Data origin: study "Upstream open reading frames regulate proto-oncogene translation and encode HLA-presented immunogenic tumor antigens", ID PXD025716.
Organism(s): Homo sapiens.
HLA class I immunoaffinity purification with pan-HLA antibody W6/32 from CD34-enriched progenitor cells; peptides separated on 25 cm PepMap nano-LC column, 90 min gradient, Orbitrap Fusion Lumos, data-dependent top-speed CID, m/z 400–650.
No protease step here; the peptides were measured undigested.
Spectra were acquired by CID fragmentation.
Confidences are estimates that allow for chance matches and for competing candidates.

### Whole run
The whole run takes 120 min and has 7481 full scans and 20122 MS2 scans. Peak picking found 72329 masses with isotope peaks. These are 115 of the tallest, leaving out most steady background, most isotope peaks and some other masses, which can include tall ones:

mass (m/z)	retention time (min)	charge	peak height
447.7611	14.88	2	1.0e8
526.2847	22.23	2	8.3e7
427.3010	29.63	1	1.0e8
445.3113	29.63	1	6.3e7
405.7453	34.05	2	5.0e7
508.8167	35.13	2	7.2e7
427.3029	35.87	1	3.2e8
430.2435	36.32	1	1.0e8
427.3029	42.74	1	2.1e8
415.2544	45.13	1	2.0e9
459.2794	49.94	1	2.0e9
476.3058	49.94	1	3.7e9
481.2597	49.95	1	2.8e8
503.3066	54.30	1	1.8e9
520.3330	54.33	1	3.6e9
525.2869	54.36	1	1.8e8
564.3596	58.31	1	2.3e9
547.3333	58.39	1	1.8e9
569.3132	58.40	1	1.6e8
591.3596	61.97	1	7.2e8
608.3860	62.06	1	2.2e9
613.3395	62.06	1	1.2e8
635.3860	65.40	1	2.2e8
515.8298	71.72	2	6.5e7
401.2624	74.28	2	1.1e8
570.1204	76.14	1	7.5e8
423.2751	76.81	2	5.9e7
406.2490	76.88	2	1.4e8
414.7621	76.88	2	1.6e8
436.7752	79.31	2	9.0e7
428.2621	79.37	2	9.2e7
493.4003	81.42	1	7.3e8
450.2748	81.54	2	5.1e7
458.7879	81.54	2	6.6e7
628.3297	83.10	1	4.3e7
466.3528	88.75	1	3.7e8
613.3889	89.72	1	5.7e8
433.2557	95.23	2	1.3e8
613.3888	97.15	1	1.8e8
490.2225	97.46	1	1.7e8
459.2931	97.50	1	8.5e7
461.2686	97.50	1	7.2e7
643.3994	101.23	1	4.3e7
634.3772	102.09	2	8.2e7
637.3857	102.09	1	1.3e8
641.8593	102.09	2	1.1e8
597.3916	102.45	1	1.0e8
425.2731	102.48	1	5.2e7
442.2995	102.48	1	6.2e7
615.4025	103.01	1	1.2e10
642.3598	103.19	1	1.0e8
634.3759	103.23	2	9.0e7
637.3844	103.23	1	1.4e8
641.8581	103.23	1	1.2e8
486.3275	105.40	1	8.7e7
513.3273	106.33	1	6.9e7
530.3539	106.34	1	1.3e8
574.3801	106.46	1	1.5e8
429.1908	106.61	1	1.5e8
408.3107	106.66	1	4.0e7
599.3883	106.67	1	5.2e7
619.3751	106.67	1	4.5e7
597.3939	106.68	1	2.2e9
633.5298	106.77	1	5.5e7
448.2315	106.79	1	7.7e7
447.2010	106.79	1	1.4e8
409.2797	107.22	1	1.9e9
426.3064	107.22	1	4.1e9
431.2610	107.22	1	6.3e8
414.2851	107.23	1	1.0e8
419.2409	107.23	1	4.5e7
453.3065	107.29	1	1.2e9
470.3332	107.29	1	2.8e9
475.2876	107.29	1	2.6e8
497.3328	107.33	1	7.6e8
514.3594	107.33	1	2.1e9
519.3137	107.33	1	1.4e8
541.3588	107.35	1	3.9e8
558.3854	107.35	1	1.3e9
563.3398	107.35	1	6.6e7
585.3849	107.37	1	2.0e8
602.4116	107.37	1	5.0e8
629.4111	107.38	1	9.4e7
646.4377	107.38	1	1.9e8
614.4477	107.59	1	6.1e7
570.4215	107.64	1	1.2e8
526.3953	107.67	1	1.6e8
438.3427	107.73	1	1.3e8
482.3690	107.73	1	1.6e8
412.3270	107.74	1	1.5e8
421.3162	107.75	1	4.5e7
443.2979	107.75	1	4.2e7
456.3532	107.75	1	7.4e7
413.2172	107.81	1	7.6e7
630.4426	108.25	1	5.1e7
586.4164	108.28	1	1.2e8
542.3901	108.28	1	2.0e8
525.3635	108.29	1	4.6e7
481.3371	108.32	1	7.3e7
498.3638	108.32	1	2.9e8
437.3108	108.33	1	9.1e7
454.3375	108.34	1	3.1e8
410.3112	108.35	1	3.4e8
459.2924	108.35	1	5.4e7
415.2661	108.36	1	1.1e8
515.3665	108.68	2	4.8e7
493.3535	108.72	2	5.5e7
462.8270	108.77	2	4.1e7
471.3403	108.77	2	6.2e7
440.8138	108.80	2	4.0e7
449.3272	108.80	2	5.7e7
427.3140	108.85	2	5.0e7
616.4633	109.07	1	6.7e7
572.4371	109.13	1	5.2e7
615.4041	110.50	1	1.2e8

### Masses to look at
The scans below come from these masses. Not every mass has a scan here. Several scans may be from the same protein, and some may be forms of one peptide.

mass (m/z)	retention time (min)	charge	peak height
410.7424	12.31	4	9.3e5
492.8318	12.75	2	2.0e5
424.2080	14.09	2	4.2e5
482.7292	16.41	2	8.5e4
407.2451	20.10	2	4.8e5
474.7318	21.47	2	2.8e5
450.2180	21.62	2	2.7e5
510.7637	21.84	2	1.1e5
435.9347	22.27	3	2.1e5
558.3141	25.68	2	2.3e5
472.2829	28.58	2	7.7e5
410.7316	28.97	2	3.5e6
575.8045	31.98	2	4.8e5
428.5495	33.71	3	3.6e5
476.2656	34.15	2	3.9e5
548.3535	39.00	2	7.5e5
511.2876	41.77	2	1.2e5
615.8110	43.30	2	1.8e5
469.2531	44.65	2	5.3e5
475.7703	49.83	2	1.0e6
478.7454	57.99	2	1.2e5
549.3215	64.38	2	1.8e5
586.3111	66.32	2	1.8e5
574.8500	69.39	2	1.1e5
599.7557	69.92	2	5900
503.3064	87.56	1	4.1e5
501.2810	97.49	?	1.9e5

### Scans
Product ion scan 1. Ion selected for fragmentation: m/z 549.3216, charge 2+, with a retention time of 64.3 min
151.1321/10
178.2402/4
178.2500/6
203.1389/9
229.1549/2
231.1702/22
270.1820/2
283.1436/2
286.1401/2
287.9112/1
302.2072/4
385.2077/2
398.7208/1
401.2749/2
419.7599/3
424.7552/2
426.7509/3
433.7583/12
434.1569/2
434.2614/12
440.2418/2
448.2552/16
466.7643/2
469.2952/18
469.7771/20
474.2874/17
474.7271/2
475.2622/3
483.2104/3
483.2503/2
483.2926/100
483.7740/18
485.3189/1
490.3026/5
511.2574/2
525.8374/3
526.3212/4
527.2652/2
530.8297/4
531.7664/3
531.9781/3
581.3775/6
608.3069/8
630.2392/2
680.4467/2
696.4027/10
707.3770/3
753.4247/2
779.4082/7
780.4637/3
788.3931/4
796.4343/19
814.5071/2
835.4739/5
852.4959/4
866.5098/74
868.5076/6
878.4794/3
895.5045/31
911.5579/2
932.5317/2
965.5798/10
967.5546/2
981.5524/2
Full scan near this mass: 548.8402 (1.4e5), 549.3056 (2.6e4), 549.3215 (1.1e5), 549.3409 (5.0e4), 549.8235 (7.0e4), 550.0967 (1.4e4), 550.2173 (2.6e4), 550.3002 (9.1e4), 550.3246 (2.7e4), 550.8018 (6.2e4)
Labelled peaks:
mz,ion
203.14,y2
270.18,internal VGI
302.21,y3
385.21,internal DVGI
398.72,b7^2
448.26,b8^2
475.26,b9-NH3^2
483.77,b9^2
527.27,b4
779.41,b7-NH3
796.43,b7
814.51,y8
878.48,b8-NH3
895.50,b8
911.56,y9
Potential peptides:
- WPKDVGIVAL 99%
Protein: Hydroxymethylglutaryl-CoA synthase, cytoplasmic (HMGCS1, Q01581)
Likely interfering peptide: VYKVPPFTF, charge 2, m/z 549.31; its peaks: b4 490.30, y4 511.26, y5 608.31, y6 707.38, y7 835.47

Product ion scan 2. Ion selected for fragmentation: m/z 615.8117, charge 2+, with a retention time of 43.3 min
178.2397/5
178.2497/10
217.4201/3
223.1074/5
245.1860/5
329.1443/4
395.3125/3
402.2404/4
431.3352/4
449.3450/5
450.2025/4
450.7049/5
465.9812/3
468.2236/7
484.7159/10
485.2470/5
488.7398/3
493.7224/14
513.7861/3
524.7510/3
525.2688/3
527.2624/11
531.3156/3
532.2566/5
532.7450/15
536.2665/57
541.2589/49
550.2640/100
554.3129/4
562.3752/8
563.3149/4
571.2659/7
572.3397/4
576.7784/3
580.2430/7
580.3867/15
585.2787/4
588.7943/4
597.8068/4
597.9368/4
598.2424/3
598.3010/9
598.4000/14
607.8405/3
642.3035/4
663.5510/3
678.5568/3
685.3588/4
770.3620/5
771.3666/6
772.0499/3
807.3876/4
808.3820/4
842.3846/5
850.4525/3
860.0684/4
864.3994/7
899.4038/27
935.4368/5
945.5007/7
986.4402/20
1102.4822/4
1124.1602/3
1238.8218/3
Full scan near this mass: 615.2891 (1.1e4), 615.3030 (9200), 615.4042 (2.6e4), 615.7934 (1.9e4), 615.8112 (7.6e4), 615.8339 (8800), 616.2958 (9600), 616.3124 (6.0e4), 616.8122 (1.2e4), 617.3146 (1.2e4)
Labelled peaks:
mz,ion
245.19,y2
329.14,internal AGAE
450.20,b9^2
484.72,b10-H2O^2
493.72,b10^2
541.26,b11-H2O^2
550.26,b11^2
571.27,b5
585.28,internal PMERA
642.30,b6
770.36,b8
899.40,b9
945.50,y9
986.44,b10
Potential peptides:
- GPMERAGAESIL 99%
Protein: Proto-oncogene vav (VAV1, P15498)

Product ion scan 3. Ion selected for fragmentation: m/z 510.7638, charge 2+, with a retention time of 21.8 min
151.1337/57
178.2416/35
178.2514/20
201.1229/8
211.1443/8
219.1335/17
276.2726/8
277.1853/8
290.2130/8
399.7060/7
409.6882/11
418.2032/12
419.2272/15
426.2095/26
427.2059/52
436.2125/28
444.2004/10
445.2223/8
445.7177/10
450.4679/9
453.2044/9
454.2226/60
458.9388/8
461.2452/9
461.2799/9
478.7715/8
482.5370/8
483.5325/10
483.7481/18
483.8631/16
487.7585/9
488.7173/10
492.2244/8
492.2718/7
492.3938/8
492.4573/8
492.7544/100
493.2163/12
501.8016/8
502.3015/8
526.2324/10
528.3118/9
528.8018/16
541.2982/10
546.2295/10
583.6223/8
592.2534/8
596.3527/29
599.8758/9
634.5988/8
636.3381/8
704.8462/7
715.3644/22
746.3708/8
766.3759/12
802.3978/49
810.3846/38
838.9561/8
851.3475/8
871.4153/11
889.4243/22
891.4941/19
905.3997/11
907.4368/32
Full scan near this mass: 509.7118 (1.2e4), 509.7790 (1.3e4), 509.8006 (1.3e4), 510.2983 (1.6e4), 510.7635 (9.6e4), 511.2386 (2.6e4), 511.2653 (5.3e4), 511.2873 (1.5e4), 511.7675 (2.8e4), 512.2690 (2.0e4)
Labelled peaks:
mz,ion
201.12,y2-H2O
211.14,b2
219.13,y2
436.21,b9-H2O^2
445.22,b9^2
454.22,y9^2
541.30,b5
715.36,b7
802.40,b8
810.38,y8
871.42,b9-H2O
889.42,b9
907.44,y9
Potential peptides:
- LPKSDSSSSL 99%
Protein: Holliday junction recognition protein (HJURP, Q8NCD3)

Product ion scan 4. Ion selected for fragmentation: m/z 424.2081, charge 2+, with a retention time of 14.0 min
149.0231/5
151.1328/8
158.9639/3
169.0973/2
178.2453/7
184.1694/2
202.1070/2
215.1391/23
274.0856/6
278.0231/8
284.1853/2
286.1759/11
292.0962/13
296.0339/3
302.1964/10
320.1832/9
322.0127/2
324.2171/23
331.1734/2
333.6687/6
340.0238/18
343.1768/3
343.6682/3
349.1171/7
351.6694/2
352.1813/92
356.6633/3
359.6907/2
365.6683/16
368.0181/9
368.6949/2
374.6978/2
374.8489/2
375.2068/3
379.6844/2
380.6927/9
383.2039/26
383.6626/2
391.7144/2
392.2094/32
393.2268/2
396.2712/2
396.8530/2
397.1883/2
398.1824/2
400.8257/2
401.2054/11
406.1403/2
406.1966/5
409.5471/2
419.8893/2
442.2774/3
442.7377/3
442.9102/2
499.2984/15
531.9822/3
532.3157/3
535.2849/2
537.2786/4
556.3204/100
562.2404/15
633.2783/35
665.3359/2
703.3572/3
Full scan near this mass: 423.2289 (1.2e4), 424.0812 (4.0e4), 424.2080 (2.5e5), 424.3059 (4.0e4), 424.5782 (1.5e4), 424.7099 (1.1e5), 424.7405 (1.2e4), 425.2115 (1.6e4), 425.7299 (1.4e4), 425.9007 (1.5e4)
Labelled peaks:
mz,ion
169.10,internal AP
215.14,y2
274.09,b3-H2O
286.18,y3
292.10,b3
320.18,y7-CH4SO^2
343.67,y7-NH3^2
349.12,b4
352.18,y7^2
356.66,b8-H2O^2
365.67,b8^2
380.69,y8^2
392.21,precursor-CH4SO^2
406.14,b5
442.28,y4
499.30,y5
556.32,y6
562.24,b6
633.28,b7
703.36,y7
Potential peptides:
- SGM[Oxidation]GGRAPV 99%
Protein: RNA-binding motif protein, X chromosome (RBMX, P38159)

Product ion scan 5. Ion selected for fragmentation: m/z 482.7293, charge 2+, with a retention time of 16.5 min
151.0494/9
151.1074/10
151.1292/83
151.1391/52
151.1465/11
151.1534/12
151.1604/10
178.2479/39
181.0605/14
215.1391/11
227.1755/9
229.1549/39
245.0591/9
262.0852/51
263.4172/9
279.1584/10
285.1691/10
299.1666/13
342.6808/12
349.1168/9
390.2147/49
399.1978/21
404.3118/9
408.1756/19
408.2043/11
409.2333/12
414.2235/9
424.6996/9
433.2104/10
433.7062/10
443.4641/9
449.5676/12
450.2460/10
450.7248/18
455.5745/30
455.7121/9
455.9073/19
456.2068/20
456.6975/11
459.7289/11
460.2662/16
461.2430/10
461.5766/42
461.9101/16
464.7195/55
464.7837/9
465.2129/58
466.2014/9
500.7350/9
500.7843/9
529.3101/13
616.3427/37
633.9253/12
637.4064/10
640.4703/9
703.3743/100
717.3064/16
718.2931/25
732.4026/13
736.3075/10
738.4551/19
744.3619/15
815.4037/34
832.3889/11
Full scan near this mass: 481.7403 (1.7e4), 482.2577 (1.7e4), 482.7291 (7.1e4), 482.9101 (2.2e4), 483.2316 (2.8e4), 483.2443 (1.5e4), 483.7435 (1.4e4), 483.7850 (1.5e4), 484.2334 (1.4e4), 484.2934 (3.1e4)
Labelled peaks:
mz,ion
229.15,y2
245.06,b2-NH3
262.09,b2
349.12,b3
408.18,b8-H2O^2
529.31,y5
616.34,y6
703.37,y7
718.29,b7-H2O
736.31,b7
Potential peptides:
- NM[Oxidation]SSSRGPL 99%
Protein: RNA-binding motif protein, X chromosome (RBMX, P38159) (or a close relative)

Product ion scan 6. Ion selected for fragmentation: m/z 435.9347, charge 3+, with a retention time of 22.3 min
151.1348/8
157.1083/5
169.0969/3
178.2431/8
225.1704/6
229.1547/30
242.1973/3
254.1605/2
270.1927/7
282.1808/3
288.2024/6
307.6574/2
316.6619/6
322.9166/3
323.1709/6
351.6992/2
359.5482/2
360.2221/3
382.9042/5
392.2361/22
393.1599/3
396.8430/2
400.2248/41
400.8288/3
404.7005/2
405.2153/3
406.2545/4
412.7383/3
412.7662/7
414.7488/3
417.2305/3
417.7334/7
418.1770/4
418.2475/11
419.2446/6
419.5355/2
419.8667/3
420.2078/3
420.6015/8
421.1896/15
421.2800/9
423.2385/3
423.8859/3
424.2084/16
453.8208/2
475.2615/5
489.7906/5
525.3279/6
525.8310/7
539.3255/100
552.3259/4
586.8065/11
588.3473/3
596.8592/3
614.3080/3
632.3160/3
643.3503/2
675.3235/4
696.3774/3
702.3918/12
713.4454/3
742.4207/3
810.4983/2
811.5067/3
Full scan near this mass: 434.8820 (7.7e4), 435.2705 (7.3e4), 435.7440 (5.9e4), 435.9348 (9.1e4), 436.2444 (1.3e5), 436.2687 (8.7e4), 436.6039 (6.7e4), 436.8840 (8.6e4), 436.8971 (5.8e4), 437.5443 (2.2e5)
Labelled peaks:
mz,ion
229.15,y2
254.16,b2
489.79,b8^2
539.33,b9^2
Potential peptides:
- RPFRKHGVVPL 90%
Protein: Large ribosomal subunit protein eL21 (RPL21, P46778)

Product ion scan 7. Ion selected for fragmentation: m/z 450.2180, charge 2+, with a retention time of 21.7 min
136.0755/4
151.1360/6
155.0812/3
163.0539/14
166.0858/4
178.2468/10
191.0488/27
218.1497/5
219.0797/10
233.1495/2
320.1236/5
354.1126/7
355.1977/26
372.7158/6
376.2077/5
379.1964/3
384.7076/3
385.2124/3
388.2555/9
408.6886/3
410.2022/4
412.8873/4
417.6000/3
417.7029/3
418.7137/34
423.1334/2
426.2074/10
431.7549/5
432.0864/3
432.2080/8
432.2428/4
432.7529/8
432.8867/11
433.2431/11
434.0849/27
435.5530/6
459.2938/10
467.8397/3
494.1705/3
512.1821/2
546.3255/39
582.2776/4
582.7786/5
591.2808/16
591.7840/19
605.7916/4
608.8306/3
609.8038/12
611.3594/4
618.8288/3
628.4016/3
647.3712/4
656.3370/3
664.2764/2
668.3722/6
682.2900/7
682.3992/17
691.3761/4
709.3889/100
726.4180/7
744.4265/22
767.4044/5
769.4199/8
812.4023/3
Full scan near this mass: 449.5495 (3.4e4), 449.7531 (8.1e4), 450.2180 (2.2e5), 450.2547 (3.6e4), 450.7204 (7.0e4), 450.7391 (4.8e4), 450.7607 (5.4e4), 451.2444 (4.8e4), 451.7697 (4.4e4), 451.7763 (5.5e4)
Labelled peaks:
mz,ion
136.08,immonium Y
163.05,a2
191.05,b2
218.15,y2
354.11,b3
355.20,y7^2
388.26,y4
423.13,b4-H2O
459.29,y5
494.17,b5-H2O
512.18,b5
546.33,y6
664.28,b7-H2O
682.29,b7
691.38,y7-H2O
709.39,y7
812.40,y8
Potential peptides:
- SCYSAGIAK 99%
Protein: Tumor necrosis factor ligand superfamily member 13B (TNFSF13B, Q9Y275)
Likely interfering peptide: GPPGTGKTAL, charge 2, m/z 449.75; its peaks: b2 155.08, b5 410.20, y7 647.37, y8 744.43, b9 767.40

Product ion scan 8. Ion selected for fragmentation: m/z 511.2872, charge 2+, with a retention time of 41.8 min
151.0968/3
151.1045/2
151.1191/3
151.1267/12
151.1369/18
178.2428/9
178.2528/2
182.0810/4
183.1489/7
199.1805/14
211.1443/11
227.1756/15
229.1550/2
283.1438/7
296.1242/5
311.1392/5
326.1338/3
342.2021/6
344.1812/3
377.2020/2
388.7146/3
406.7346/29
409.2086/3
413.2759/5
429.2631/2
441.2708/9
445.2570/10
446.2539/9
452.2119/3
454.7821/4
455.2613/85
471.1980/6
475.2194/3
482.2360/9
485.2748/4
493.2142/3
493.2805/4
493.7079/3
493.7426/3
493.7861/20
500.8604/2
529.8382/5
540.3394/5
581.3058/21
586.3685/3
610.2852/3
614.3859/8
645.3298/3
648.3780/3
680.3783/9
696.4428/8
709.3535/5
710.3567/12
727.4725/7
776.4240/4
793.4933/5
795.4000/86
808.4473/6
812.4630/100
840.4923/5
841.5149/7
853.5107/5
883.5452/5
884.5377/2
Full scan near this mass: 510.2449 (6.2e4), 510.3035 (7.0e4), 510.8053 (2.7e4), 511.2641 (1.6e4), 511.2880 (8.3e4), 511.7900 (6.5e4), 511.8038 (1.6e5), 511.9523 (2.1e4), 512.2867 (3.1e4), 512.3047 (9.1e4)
Labelled peaks:
mz,ion
182.08,y1
199.18,a2
227.18,b2
326.13,y3
342.20,b3
413.28,a4
441.27,b4
482.24,y4
540.34,b5
581.31,y5
680.38,y6
696.44,b6
795.40,y7
840.49,b8
Potential peptides:
- IIDVVRSGY 99%
Protein: Large ribosomal subunit protein uL15 (RPL27A, P46776)

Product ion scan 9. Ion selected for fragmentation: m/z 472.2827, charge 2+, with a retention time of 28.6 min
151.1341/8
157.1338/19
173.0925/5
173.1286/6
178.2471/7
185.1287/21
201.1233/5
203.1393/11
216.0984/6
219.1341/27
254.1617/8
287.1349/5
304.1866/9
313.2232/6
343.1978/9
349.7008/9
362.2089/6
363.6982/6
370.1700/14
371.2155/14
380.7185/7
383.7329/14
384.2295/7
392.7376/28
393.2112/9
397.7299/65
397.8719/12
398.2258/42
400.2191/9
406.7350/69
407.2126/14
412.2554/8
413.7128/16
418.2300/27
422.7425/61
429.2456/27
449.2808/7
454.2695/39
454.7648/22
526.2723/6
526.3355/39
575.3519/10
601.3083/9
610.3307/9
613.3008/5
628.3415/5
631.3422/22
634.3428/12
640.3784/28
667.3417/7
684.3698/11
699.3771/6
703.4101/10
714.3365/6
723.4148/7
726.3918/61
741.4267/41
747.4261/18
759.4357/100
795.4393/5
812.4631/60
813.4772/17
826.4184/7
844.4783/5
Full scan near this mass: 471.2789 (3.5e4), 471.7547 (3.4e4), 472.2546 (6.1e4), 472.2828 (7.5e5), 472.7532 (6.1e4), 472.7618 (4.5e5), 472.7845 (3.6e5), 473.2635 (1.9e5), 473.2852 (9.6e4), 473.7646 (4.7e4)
Labelled peaks:
mz,ion
157.13,a2
173.09,internal TA
185.13,b2
203.14,y2
216.10,internal NT
287.13,internal NTA
304.19,y3
313.22,b3
362.21,b7-H2O^2
371.22,b7^2
397.73,b8-H2O^2
398.23,b8-NH3^2
400.22,y4-H2O
406.74,b8^2
418.23,y4
526.34,b5
631.34,y6
640.38,b6
723.41,b7-H2O
741.43,b7
759.44,y7
795.44,b8-NH3
812.46,b8
Potential peptides:
- AIKNVNTAL 99%
Protein: NEDD8-activating enzyme E1 regulatory subunit (NAE1, Q13564)
Likely interfering peptide: SPGQRSISL, charge 2, m/z 472.76; its peaks: y2 219.13, b4 370.17, b5 526.27, y5 575.35, y6 703.41, b7 726.39

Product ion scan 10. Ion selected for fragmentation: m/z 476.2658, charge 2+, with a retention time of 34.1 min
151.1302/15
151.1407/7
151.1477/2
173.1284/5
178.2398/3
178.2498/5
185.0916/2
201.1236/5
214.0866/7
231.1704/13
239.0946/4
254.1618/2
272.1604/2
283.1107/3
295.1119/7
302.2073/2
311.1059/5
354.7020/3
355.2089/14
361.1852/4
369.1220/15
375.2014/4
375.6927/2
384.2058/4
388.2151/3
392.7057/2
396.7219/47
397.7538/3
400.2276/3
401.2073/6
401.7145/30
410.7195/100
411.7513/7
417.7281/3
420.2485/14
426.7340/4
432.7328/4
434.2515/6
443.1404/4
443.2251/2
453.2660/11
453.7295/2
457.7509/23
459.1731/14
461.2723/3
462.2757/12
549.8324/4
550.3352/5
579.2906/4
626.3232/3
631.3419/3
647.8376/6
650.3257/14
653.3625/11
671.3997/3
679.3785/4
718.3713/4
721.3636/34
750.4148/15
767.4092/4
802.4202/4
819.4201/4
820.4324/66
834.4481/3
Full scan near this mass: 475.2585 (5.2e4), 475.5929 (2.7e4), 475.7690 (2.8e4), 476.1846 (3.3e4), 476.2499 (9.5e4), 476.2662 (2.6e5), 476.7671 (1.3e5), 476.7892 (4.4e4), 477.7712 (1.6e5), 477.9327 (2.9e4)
Labelled peaks:
mz,ion
231.17,y2
302.21,y3
361.19,b7^2
401.71,b8-H2O^2
410.72,b8^2
579.29,b5
650.33,b6
721.36,b7
802.42,b8-H2O
820.43,b8
Potential peptides:
- TSRSFAAVI 80%

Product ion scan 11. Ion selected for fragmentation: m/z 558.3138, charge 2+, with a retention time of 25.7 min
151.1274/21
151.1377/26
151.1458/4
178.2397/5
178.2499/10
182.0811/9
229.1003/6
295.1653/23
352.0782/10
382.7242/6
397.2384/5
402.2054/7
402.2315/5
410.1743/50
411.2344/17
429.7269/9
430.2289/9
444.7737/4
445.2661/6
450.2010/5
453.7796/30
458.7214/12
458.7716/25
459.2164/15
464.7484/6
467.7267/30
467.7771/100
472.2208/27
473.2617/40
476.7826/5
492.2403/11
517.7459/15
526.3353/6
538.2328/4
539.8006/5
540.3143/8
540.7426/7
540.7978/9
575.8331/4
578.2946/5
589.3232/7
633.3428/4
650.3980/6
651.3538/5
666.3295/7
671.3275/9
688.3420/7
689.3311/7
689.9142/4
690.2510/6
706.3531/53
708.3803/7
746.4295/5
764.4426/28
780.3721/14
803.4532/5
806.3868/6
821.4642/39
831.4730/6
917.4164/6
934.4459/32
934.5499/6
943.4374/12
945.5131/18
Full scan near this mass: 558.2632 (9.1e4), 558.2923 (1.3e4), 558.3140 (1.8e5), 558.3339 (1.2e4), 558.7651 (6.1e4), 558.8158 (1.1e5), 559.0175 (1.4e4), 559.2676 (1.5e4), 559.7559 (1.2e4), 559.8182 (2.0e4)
Labelled peaks:
mz,ion
182.08,y1
295.17,y2
402.23,b8-H2O^2
411.23,b8^2
458.77,b9-H2O^2
464.75,y8-NH3^2
467.78,b9^2
473.26,y8^2
589.32,b6-H2O
708.38,b7
803.45,b8-H2O
821.46,b8
831.47,y7
934.55,b9
945.51,y8
Potential peptides:
- AVNGKHTLLY 99%
Protein: Galectin-8 (LGALS8, O00214)
Likely interfering peptide: ATYNKQPMY, charge 2, m/z 558.26; its peaks: y3 410.17, b4 450.20, y4 538.23, b5 578.29, y5 666.33, b6 706.35, y6 780.37, b8 934.45, y7 943.44

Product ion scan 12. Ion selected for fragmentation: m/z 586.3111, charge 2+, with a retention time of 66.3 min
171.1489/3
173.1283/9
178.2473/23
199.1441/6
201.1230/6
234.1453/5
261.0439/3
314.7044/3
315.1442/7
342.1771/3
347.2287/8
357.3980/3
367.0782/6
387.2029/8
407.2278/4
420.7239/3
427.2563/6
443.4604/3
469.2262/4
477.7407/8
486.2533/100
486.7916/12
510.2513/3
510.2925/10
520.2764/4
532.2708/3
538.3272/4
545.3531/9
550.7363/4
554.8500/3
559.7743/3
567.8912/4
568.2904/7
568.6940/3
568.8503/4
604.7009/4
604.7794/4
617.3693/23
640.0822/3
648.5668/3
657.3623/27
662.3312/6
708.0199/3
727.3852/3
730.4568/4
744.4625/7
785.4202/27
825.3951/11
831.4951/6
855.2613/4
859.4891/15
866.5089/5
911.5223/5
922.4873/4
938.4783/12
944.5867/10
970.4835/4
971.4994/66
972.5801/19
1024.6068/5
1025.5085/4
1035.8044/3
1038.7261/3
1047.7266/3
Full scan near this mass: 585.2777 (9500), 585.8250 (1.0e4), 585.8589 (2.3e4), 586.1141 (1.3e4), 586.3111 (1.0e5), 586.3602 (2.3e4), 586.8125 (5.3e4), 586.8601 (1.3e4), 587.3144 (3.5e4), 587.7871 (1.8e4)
Labelled peaks:
mz,ion
173.13,a2
201.12,b2
234.15,y2
315.14,internal WQ
347.23,y3
387.20,b3
477.74,y7-NH3^2
486.25,y7^2
510.29,y4
657.36,y5
662.33,b5
785.42,y6
825.40,b6
938.48,b7
971.50,y7
1025.51,b8
Potential peptides:
- SLWQFYLSK 99%
Protein: 3-hydroxy-3-methylglutaryl-coenzyme A reductase (HMGCR, P04035)

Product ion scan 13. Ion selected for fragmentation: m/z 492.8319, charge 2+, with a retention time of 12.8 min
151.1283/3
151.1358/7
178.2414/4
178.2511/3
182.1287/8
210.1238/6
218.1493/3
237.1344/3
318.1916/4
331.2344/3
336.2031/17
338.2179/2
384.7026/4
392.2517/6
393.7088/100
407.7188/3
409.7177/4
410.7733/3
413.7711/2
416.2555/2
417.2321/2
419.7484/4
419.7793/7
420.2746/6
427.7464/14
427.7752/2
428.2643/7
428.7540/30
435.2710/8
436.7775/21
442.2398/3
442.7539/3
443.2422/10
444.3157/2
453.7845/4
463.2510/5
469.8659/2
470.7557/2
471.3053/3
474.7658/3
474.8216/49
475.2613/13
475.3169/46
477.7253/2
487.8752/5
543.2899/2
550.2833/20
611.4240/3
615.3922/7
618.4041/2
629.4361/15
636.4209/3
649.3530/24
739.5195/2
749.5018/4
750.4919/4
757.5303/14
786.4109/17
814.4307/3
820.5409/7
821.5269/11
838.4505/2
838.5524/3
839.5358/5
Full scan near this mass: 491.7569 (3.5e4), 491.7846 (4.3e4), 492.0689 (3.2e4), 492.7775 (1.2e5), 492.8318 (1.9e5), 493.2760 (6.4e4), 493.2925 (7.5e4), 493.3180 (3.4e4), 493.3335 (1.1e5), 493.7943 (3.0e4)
Labelled peaks:
mz,ion
210.12,b2-H2O
218.15,y2
331.23,y3
338.22,b3-H2O
410.77,b8-H2O^2
419.78,b8^2
444.32,y4
629.44,y6
636.42,b6-H2O
749.50,b7-H2O
750.49,b7-NH3
757.53,y7
820.54,b8-H2O
821.53,b8-NH3
838.55,b8
Potential peptides:
- QVKGKILAK 90%
Protein: Large ribosomal subunit protein eL21 (RPL21, P46778)

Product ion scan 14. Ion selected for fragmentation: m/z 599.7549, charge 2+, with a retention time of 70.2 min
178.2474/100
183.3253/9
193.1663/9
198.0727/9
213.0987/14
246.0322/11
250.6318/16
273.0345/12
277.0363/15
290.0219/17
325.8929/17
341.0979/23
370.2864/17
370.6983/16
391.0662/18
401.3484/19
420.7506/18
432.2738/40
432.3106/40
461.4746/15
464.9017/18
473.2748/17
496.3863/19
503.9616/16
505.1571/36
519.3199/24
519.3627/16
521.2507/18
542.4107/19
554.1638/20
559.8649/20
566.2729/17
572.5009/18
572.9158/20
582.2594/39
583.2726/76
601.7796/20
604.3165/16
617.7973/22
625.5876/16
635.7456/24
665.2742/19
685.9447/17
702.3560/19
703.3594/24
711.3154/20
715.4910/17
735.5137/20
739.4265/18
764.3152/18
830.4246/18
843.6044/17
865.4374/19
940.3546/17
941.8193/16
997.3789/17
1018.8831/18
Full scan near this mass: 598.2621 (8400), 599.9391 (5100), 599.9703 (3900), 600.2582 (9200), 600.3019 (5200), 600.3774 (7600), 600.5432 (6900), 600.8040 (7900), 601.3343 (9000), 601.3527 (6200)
Labelled peaks: none made
Potential peptides: no peptide assigned

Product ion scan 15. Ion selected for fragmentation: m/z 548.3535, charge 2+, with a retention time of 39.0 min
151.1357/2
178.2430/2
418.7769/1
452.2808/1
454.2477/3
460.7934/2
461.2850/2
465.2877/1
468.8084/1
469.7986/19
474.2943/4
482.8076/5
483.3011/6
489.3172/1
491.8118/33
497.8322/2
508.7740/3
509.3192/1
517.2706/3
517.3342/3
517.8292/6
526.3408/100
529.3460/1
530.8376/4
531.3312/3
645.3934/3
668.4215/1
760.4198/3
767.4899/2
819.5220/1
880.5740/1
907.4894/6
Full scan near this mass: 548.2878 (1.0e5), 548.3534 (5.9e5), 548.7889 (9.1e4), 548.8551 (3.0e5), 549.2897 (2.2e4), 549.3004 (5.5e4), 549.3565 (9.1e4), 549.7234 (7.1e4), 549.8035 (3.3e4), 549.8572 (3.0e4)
Labelled peaks:
mz,ion
418.78,b7^2
474.29,b8-NH3^2
482.81,b8^2
489.32,y8-NH3^2
497.83,y8^2
529.35,y4
668.42,y5-NH3
767.49,y6-NH3
819.52,b7-NH3
880.57,y7-NH3
Potential peptides:
- TPLVRRLQL 90%
Protein: SH3KBP1-binding protein 1 (SHKBP1, Q8TBC3)

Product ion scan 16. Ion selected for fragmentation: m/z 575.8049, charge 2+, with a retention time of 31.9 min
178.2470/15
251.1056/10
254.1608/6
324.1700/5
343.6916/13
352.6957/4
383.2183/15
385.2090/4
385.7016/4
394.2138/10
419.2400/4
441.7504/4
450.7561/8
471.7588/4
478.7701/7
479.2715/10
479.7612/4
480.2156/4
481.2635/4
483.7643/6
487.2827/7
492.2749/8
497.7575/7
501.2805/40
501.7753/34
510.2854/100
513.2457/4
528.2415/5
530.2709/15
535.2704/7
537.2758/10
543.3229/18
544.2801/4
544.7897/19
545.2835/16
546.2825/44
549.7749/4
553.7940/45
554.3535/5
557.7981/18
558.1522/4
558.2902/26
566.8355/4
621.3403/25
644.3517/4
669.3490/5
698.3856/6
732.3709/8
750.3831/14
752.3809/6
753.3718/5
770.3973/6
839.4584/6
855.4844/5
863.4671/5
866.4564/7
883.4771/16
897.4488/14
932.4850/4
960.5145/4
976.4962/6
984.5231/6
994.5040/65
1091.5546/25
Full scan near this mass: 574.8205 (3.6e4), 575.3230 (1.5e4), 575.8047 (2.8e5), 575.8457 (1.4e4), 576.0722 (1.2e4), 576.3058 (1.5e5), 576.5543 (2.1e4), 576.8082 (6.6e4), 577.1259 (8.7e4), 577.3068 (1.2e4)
Labelled peaks:
mz,ion
251.11,y2
254.16,b2
343.69,b5^2
383.22,b3-H2O
385.21,b6-H2O^2
385.70,b6-NH3^2
394.21,b6^2
441.75,b7-H2O^2
450.76,b7^2
492.27,b8-H2O^2
497.76,y8^2
501.28,b8^2
513.25,b4-NH3
530.27,b4
621.34,y5
669.35,b5-NH3
732.37,y6-H2O
750.38,y6
770.40,b6-NH3
883.48,b7-NH3
897.45,y7
976.50,y8-H2O
984.52,b8-NH3
994.50,y8
Potential peptides:
- RPFERTITM 99%
Protein: Syntenin-1 (SDCBP, O00560)

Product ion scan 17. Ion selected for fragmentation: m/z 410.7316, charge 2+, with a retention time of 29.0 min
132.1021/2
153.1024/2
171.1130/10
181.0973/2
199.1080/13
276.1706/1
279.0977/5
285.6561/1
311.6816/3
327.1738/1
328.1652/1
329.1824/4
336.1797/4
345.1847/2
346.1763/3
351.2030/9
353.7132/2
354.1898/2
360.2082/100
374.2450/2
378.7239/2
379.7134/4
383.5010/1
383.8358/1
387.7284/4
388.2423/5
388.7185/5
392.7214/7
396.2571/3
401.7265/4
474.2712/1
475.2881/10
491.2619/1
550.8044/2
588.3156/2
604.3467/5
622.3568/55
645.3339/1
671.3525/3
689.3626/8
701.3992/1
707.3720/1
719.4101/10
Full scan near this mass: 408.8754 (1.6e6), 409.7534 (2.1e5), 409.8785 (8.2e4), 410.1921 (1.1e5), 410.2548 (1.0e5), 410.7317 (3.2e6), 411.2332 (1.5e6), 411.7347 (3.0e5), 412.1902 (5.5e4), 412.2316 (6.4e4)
Labelled peaks:
mz,ion
132.10,y1
171.11,a2
181.10,b2-H2O
199.11,b2
276.17,internal FK
285.66,b6-H2O^2
311.68,y6^2
328.17,b3-H2O
329.18,y4-H2O
336.18,b7-H2O^2
345.18,b7^2
346.18,b3
351.20,y7-H2O^2
360.21,y7^2
401.73,precursor-H2O^2
474.27,b4
475.29,y5
588.32,b6
604.35,y6-H2O
622.36,y6
671.35,b7-H2O
689.36,b7
701.40,y7-H2O
719.41,y7
Potential peptides:
- TPFKGGTL 99%
Protein: Lamina-associated polypeptide 2, isoform alpha (TMPO, P42166)

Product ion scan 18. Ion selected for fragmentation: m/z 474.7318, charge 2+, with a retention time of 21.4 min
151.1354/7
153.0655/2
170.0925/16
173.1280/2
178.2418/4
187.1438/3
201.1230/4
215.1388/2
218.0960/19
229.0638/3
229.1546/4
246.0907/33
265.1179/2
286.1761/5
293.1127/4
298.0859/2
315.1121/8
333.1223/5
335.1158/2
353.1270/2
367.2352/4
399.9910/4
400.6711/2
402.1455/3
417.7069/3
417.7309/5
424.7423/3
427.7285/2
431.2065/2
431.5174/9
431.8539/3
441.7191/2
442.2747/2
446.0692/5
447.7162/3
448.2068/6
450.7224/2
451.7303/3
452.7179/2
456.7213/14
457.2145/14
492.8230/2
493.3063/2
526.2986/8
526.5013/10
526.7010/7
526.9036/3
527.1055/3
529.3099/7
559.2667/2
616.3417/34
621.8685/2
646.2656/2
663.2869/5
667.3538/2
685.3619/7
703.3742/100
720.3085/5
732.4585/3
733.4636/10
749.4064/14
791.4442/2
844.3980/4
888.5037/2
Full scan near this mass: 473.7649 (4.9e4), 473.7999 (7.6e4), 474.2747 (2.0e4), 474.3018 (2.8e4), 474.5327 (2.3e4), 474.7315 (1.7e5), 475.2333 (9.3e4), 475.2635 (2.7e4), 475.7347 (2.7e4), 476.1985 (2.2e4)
Against scan 5, the neutral mass is about 16.00 Da lighter. Shared peaks include that scan's y2, y5, y6 and y7. Shifted by that mass: scan 5's b2 to 246.09, b3 to 333.12, b7 to 720.31.
Labelled peaks:
mz,ion
218.10,a2
229.06,b2-NH3
229.15,y2
246.09,b2
286.18,y3
315.11,b3-H2O
333.12,b3
400.67,b8-NH3^2
402.15,b4-H2O
417.71,y8^2
442.27,y4
529.31,y5
616.34,y6
646.27,b6-NH3
663.29,b6
685.36,y7-H2O
703.37,y7
720.31,b7
Potential peptides:
- NMSSSRGPL 99%
Protein: RNA-binding motif protein, X chromosome (RBMX, P38159) (or a close relative)

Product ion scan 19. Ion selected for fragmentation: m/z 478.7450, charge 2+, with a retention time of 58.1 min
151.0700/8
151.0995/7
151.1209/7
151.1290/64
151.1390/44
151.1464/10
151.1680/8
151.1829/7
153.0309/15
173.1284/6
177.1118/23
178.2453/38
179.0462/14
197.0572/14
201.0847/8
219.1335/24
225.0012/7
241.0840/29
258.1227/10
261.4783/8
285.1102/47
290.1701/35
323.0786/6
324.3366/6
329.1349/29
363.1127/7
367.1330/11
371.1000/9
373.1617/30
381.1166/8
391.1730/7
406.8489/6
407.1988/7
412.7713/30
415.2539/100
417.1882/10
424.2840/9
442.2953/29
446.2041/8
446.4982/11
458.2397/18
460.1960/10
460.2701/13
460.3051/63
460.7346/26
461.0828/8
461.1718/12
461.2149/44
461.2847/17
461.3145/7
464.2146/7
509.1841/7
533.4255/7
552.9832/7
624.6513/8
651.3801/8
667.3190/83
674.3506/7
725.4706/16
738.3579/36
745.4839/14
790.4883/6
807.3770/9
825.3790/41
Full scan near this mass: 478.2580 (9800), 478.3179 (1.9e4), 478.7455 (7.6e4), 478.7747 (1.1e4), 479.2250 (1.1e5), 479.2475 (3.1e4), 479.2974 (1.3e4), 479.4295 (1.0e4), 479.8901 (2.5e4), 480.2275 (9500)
Labelled peaks:
mz,ion
219.13,y2
290.17,y3
446.20,internal TWAS
458.24,y4-H2O
464.21,b5-NH3
667.32,b6
674.35,y6
738.36,b7
807.38,b8-H2O
825.38,b8
Potential peptides:
- APNPTWASL 95%
Protein: Arf-GAP with GTPase, ANK repeat and PH domain-containing protein 2 (AGAP2, Q99490)

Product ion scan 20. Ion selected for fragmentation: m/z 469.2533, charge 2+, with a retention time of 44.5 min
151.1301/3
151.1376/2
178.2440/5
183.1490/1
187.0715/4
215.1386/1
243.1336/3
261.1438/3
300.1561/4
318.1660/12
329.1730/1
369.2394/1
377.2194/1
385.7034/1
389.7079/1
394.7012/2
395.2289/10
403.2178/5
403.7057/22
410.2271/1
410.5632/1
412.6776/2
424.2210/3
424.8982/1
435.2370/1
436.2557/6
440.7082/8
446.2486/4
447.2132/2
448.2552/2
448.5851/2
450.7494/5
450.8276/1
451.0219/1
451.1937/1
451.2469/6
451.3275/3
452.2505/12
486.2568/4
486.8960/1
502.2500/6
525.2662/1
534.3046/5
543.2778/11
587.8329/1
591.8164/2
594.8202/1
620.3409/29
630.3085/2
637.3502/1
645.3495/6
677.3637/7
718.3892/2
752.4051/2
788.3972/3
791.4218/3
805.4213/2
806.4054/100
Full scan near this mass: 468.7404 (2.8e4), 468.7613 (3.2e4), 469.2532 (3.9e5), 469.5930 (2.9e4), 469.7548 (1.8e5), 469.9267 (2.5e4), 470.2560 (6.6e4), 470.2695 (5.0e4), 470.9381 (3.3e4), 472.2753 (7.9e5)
Labelled peaks:
mz,ion
183.15,a2
187.07,internal GE
243.13,y2-H2O
261.14,y2
300.16,y3-H2O
318.17,y3
377.22,b4-H2O
395.23,b4
452.25,b5
486.26,y5
525.27,y6-H2O
543.28,y6
620.34,b7
630.31,y7
677.36,b8
788.40,b9-H2O
806.41,b9
Potential peptides:
- IPPSGPAGEL 99%
Protein: Nucleobindin-2 (NUCB2, P80303)

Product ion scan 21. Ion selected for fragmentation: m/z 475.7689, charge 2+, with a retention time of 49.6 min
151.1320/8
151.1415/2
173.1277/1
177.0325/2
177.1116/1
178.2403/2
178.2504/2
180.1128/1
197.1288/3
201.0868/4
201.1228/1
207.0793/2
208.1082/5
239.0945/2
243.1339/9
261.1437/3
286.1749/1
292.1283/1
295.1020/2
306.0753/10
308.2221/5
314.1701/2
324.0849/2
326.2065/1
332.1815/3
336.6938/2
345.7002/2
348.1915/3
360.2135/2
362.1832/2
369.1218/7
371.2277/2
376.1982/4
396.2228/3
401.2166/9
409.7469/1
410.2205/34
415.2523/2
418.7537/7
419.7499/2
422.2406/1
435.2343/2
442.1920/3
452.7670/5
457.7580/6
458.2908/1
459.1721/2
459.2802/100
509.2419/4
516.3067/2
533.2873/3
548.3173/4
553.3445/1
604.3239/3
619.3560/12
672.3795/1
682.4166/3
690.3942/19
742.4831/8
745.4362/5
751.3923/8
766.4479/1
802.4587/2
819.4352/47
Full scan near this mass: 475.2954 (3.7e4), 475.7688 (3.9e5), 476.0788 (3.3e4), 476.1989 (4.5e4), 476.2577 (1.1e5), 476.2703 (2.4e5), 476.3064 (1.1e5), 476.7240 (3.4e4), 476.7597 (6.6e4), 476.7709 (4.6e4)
Labelled peaks:
mz,ion
243.13,y2-H2O
261.14,y2
314.17,y3-H2O
332.18,y3
336.69,b7-H2O^2
345.70,b7^2
401.22,b8-H2O^2
410.22,b8^2
435.23,b4
516.31,y5
548.32,b5
619.36,b6
672.38,b7-H2O
690.39,b7
766.45,y7
819.44,b8
Potential peptides:
- SPLHLAAEL 99%
Protein: Arf-GAP with GTPase, ANK repeat and PH domain-containing protein 2 (AGAP2, Q99490)

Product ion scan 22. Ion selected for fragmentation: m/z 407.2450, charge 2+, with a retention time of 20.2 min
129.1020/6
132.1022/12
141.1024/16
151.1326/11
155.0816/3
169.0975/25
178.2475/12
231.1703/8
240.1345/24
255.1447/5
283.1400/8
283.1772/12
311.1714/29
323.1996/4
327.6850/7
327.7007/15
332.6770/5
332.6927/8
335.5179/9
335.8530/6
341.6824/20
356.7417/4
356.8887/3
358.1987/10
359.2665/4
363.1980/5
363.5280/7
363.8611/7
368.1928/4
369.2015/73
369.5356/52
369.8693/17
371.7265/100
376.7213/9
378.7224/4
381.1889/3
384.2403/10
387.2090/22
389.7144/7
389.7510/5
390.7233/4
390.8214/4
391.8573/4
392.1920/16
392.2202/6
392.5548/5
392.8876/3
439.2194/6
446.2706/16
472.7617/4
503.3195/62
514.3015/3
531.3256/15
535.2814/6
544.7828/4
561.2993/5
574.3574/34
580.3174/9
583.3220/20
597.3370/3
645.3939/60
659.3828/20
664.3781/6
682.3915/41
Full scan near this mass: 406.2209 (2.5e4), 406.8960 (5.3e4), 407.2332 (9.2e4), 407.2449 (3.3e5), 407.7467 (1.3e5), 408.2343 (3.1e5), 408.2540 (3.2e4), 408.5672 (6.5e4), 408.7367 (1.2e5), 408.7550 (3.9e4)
Labelled peaks:
mz,ion
132.10,y1
141.10,a2
169.10,b2
231.17,y2
240.13,b3
283.18,a4
311.17,b4
323.20,y7^2
332.69,b8-H2O^2
359.27,y3
368.19,b5
371.73,y8^2
503.32,y5
574.36,y6
583.32,b7
645.39,y7
664.38,b8-H2O
682.39,b8
Potential peptides:
- APAAGSKVL 99%
Protein: Inner nuclear membrane protein Man1 (LEMD3, Q9Y2U8)

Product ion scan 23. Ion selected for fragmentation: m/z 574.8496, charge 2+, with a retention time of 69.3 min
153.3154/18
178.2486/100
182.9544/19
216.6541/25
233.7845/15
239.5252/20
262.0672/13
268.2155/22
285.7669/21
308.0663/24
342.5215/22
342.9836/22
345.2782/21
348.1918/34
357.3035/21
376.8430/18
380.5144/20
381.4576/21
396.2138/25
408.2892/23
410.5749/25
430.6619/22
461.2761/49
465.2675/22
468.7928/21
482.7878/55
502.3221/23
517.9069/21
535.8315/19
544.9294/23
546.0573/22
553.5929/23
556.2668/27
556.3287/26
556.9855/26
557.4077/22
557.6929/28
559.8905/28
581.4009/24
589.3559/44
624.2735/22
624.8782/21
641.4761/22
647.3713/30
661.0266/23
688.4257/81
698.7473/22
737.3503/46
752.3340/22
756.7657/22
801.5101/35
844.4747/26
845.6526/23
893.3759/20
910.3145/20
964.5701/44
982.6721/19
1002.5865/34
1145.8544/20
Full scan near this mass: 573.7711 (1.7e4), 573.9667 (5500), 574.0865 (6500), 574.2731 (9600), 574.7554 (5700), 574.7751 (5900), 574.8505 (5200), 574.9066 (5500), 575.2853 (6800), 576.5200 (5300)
Labelled peaks:
mz,ion
348.19,b3
461.28,b4
482.79,y8^2
502.32,y4
589.36,y5
647.37,b6
688.43,y6
801.51,y7
964.57,y8
1002.59,b9
Potential peptides:
- ALYLVSEILK 99%
Protein: CCAAT/enhancer-binding protein zeta (CEBPZ, Q03701)

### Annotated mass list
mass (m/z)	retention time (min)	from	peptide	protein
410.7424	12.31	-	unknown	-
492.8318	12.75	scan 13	QVKGKILAK	RPL21
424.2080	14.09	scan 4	SGM[Oxidation]GGRAPV	RBMX
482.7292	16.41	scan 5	NM[Oxidation]SSSRGPL	RBMX (or a close relative)
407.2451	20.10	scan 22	APAAGSKVL	LEMD3
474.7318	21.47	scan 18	NMSSSRGPL	RBMX (or a close relative)
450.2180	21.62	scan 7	SCYSAGIAK	TNFSF13B
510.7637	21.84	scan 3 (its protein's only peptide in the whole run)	LPKSDSSSSL	HJURP (rests on one peptide)
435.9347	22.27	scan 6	RPFRKHGVVPL	RPL21
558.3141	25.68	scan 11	AVNGKHTLLY	LGALS8
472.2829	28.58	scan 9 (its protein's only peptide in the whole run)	AIKNVNTAL	NAE1 (rests on one peptide)
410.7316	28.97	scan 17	TPFKGGTL	TMPO
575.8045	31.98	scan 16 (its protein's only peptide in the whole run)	RPFERTITM	SDCBP (rests on one peptide)
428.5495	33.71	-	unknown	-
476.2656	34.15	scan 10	TSRSFAAVI (uncertain)	-
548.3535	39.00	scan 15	TPLVRRLQL	SHKBP1
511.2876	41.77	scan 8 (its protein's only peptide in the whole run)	IIDVVRSGY	RPL27A (rests on one peptide)
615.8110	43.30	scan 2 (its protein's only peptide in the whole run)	GPMERAGAESIL	VAV1 (rests on one peptide)
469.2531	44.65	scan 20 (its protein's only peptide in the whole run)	IPPSGPAGEL	NUCB2 (rests on one peptide)
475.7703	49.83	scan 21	SPLHLAAEL	AGAP2
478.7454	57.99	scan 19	APNPTWASL	AGAP2
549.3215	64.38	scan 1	WPKDVGIVAL	HMGCS1
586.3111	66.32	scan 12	SLWQFYLSK	HMGCR
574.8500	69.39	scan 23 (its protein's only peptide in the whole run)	ALYLVSEILK	CEBPZ (rests on one peptide)
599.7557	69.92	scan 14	unknown	-
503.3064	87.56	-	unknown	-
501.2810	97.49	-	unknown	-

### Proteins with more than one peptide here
- Scans 4, 5 and 18: 2 peptides of RNA-binding motif protein, X chromosome (RBMX, P38159). These scans cover residues 139-147 and 175-183 of its 391 residues. 1 of the peptides could also come from a close relative.
- Scans 6 and 13: 2 peptides of Large ribosomal subunit protein eL21 (RPL21, P46778). These scans cover residues 17-27 and 79-87 of its 160 residues.
- Scans 19 and 21: 2 peptides of Arf-GAP with GTPase, ANK repeat and PH domain-containing protein 2 (AGAP2, Q99490). These scans cover residues 951-959 and 1093-1101 of its 1192 residues.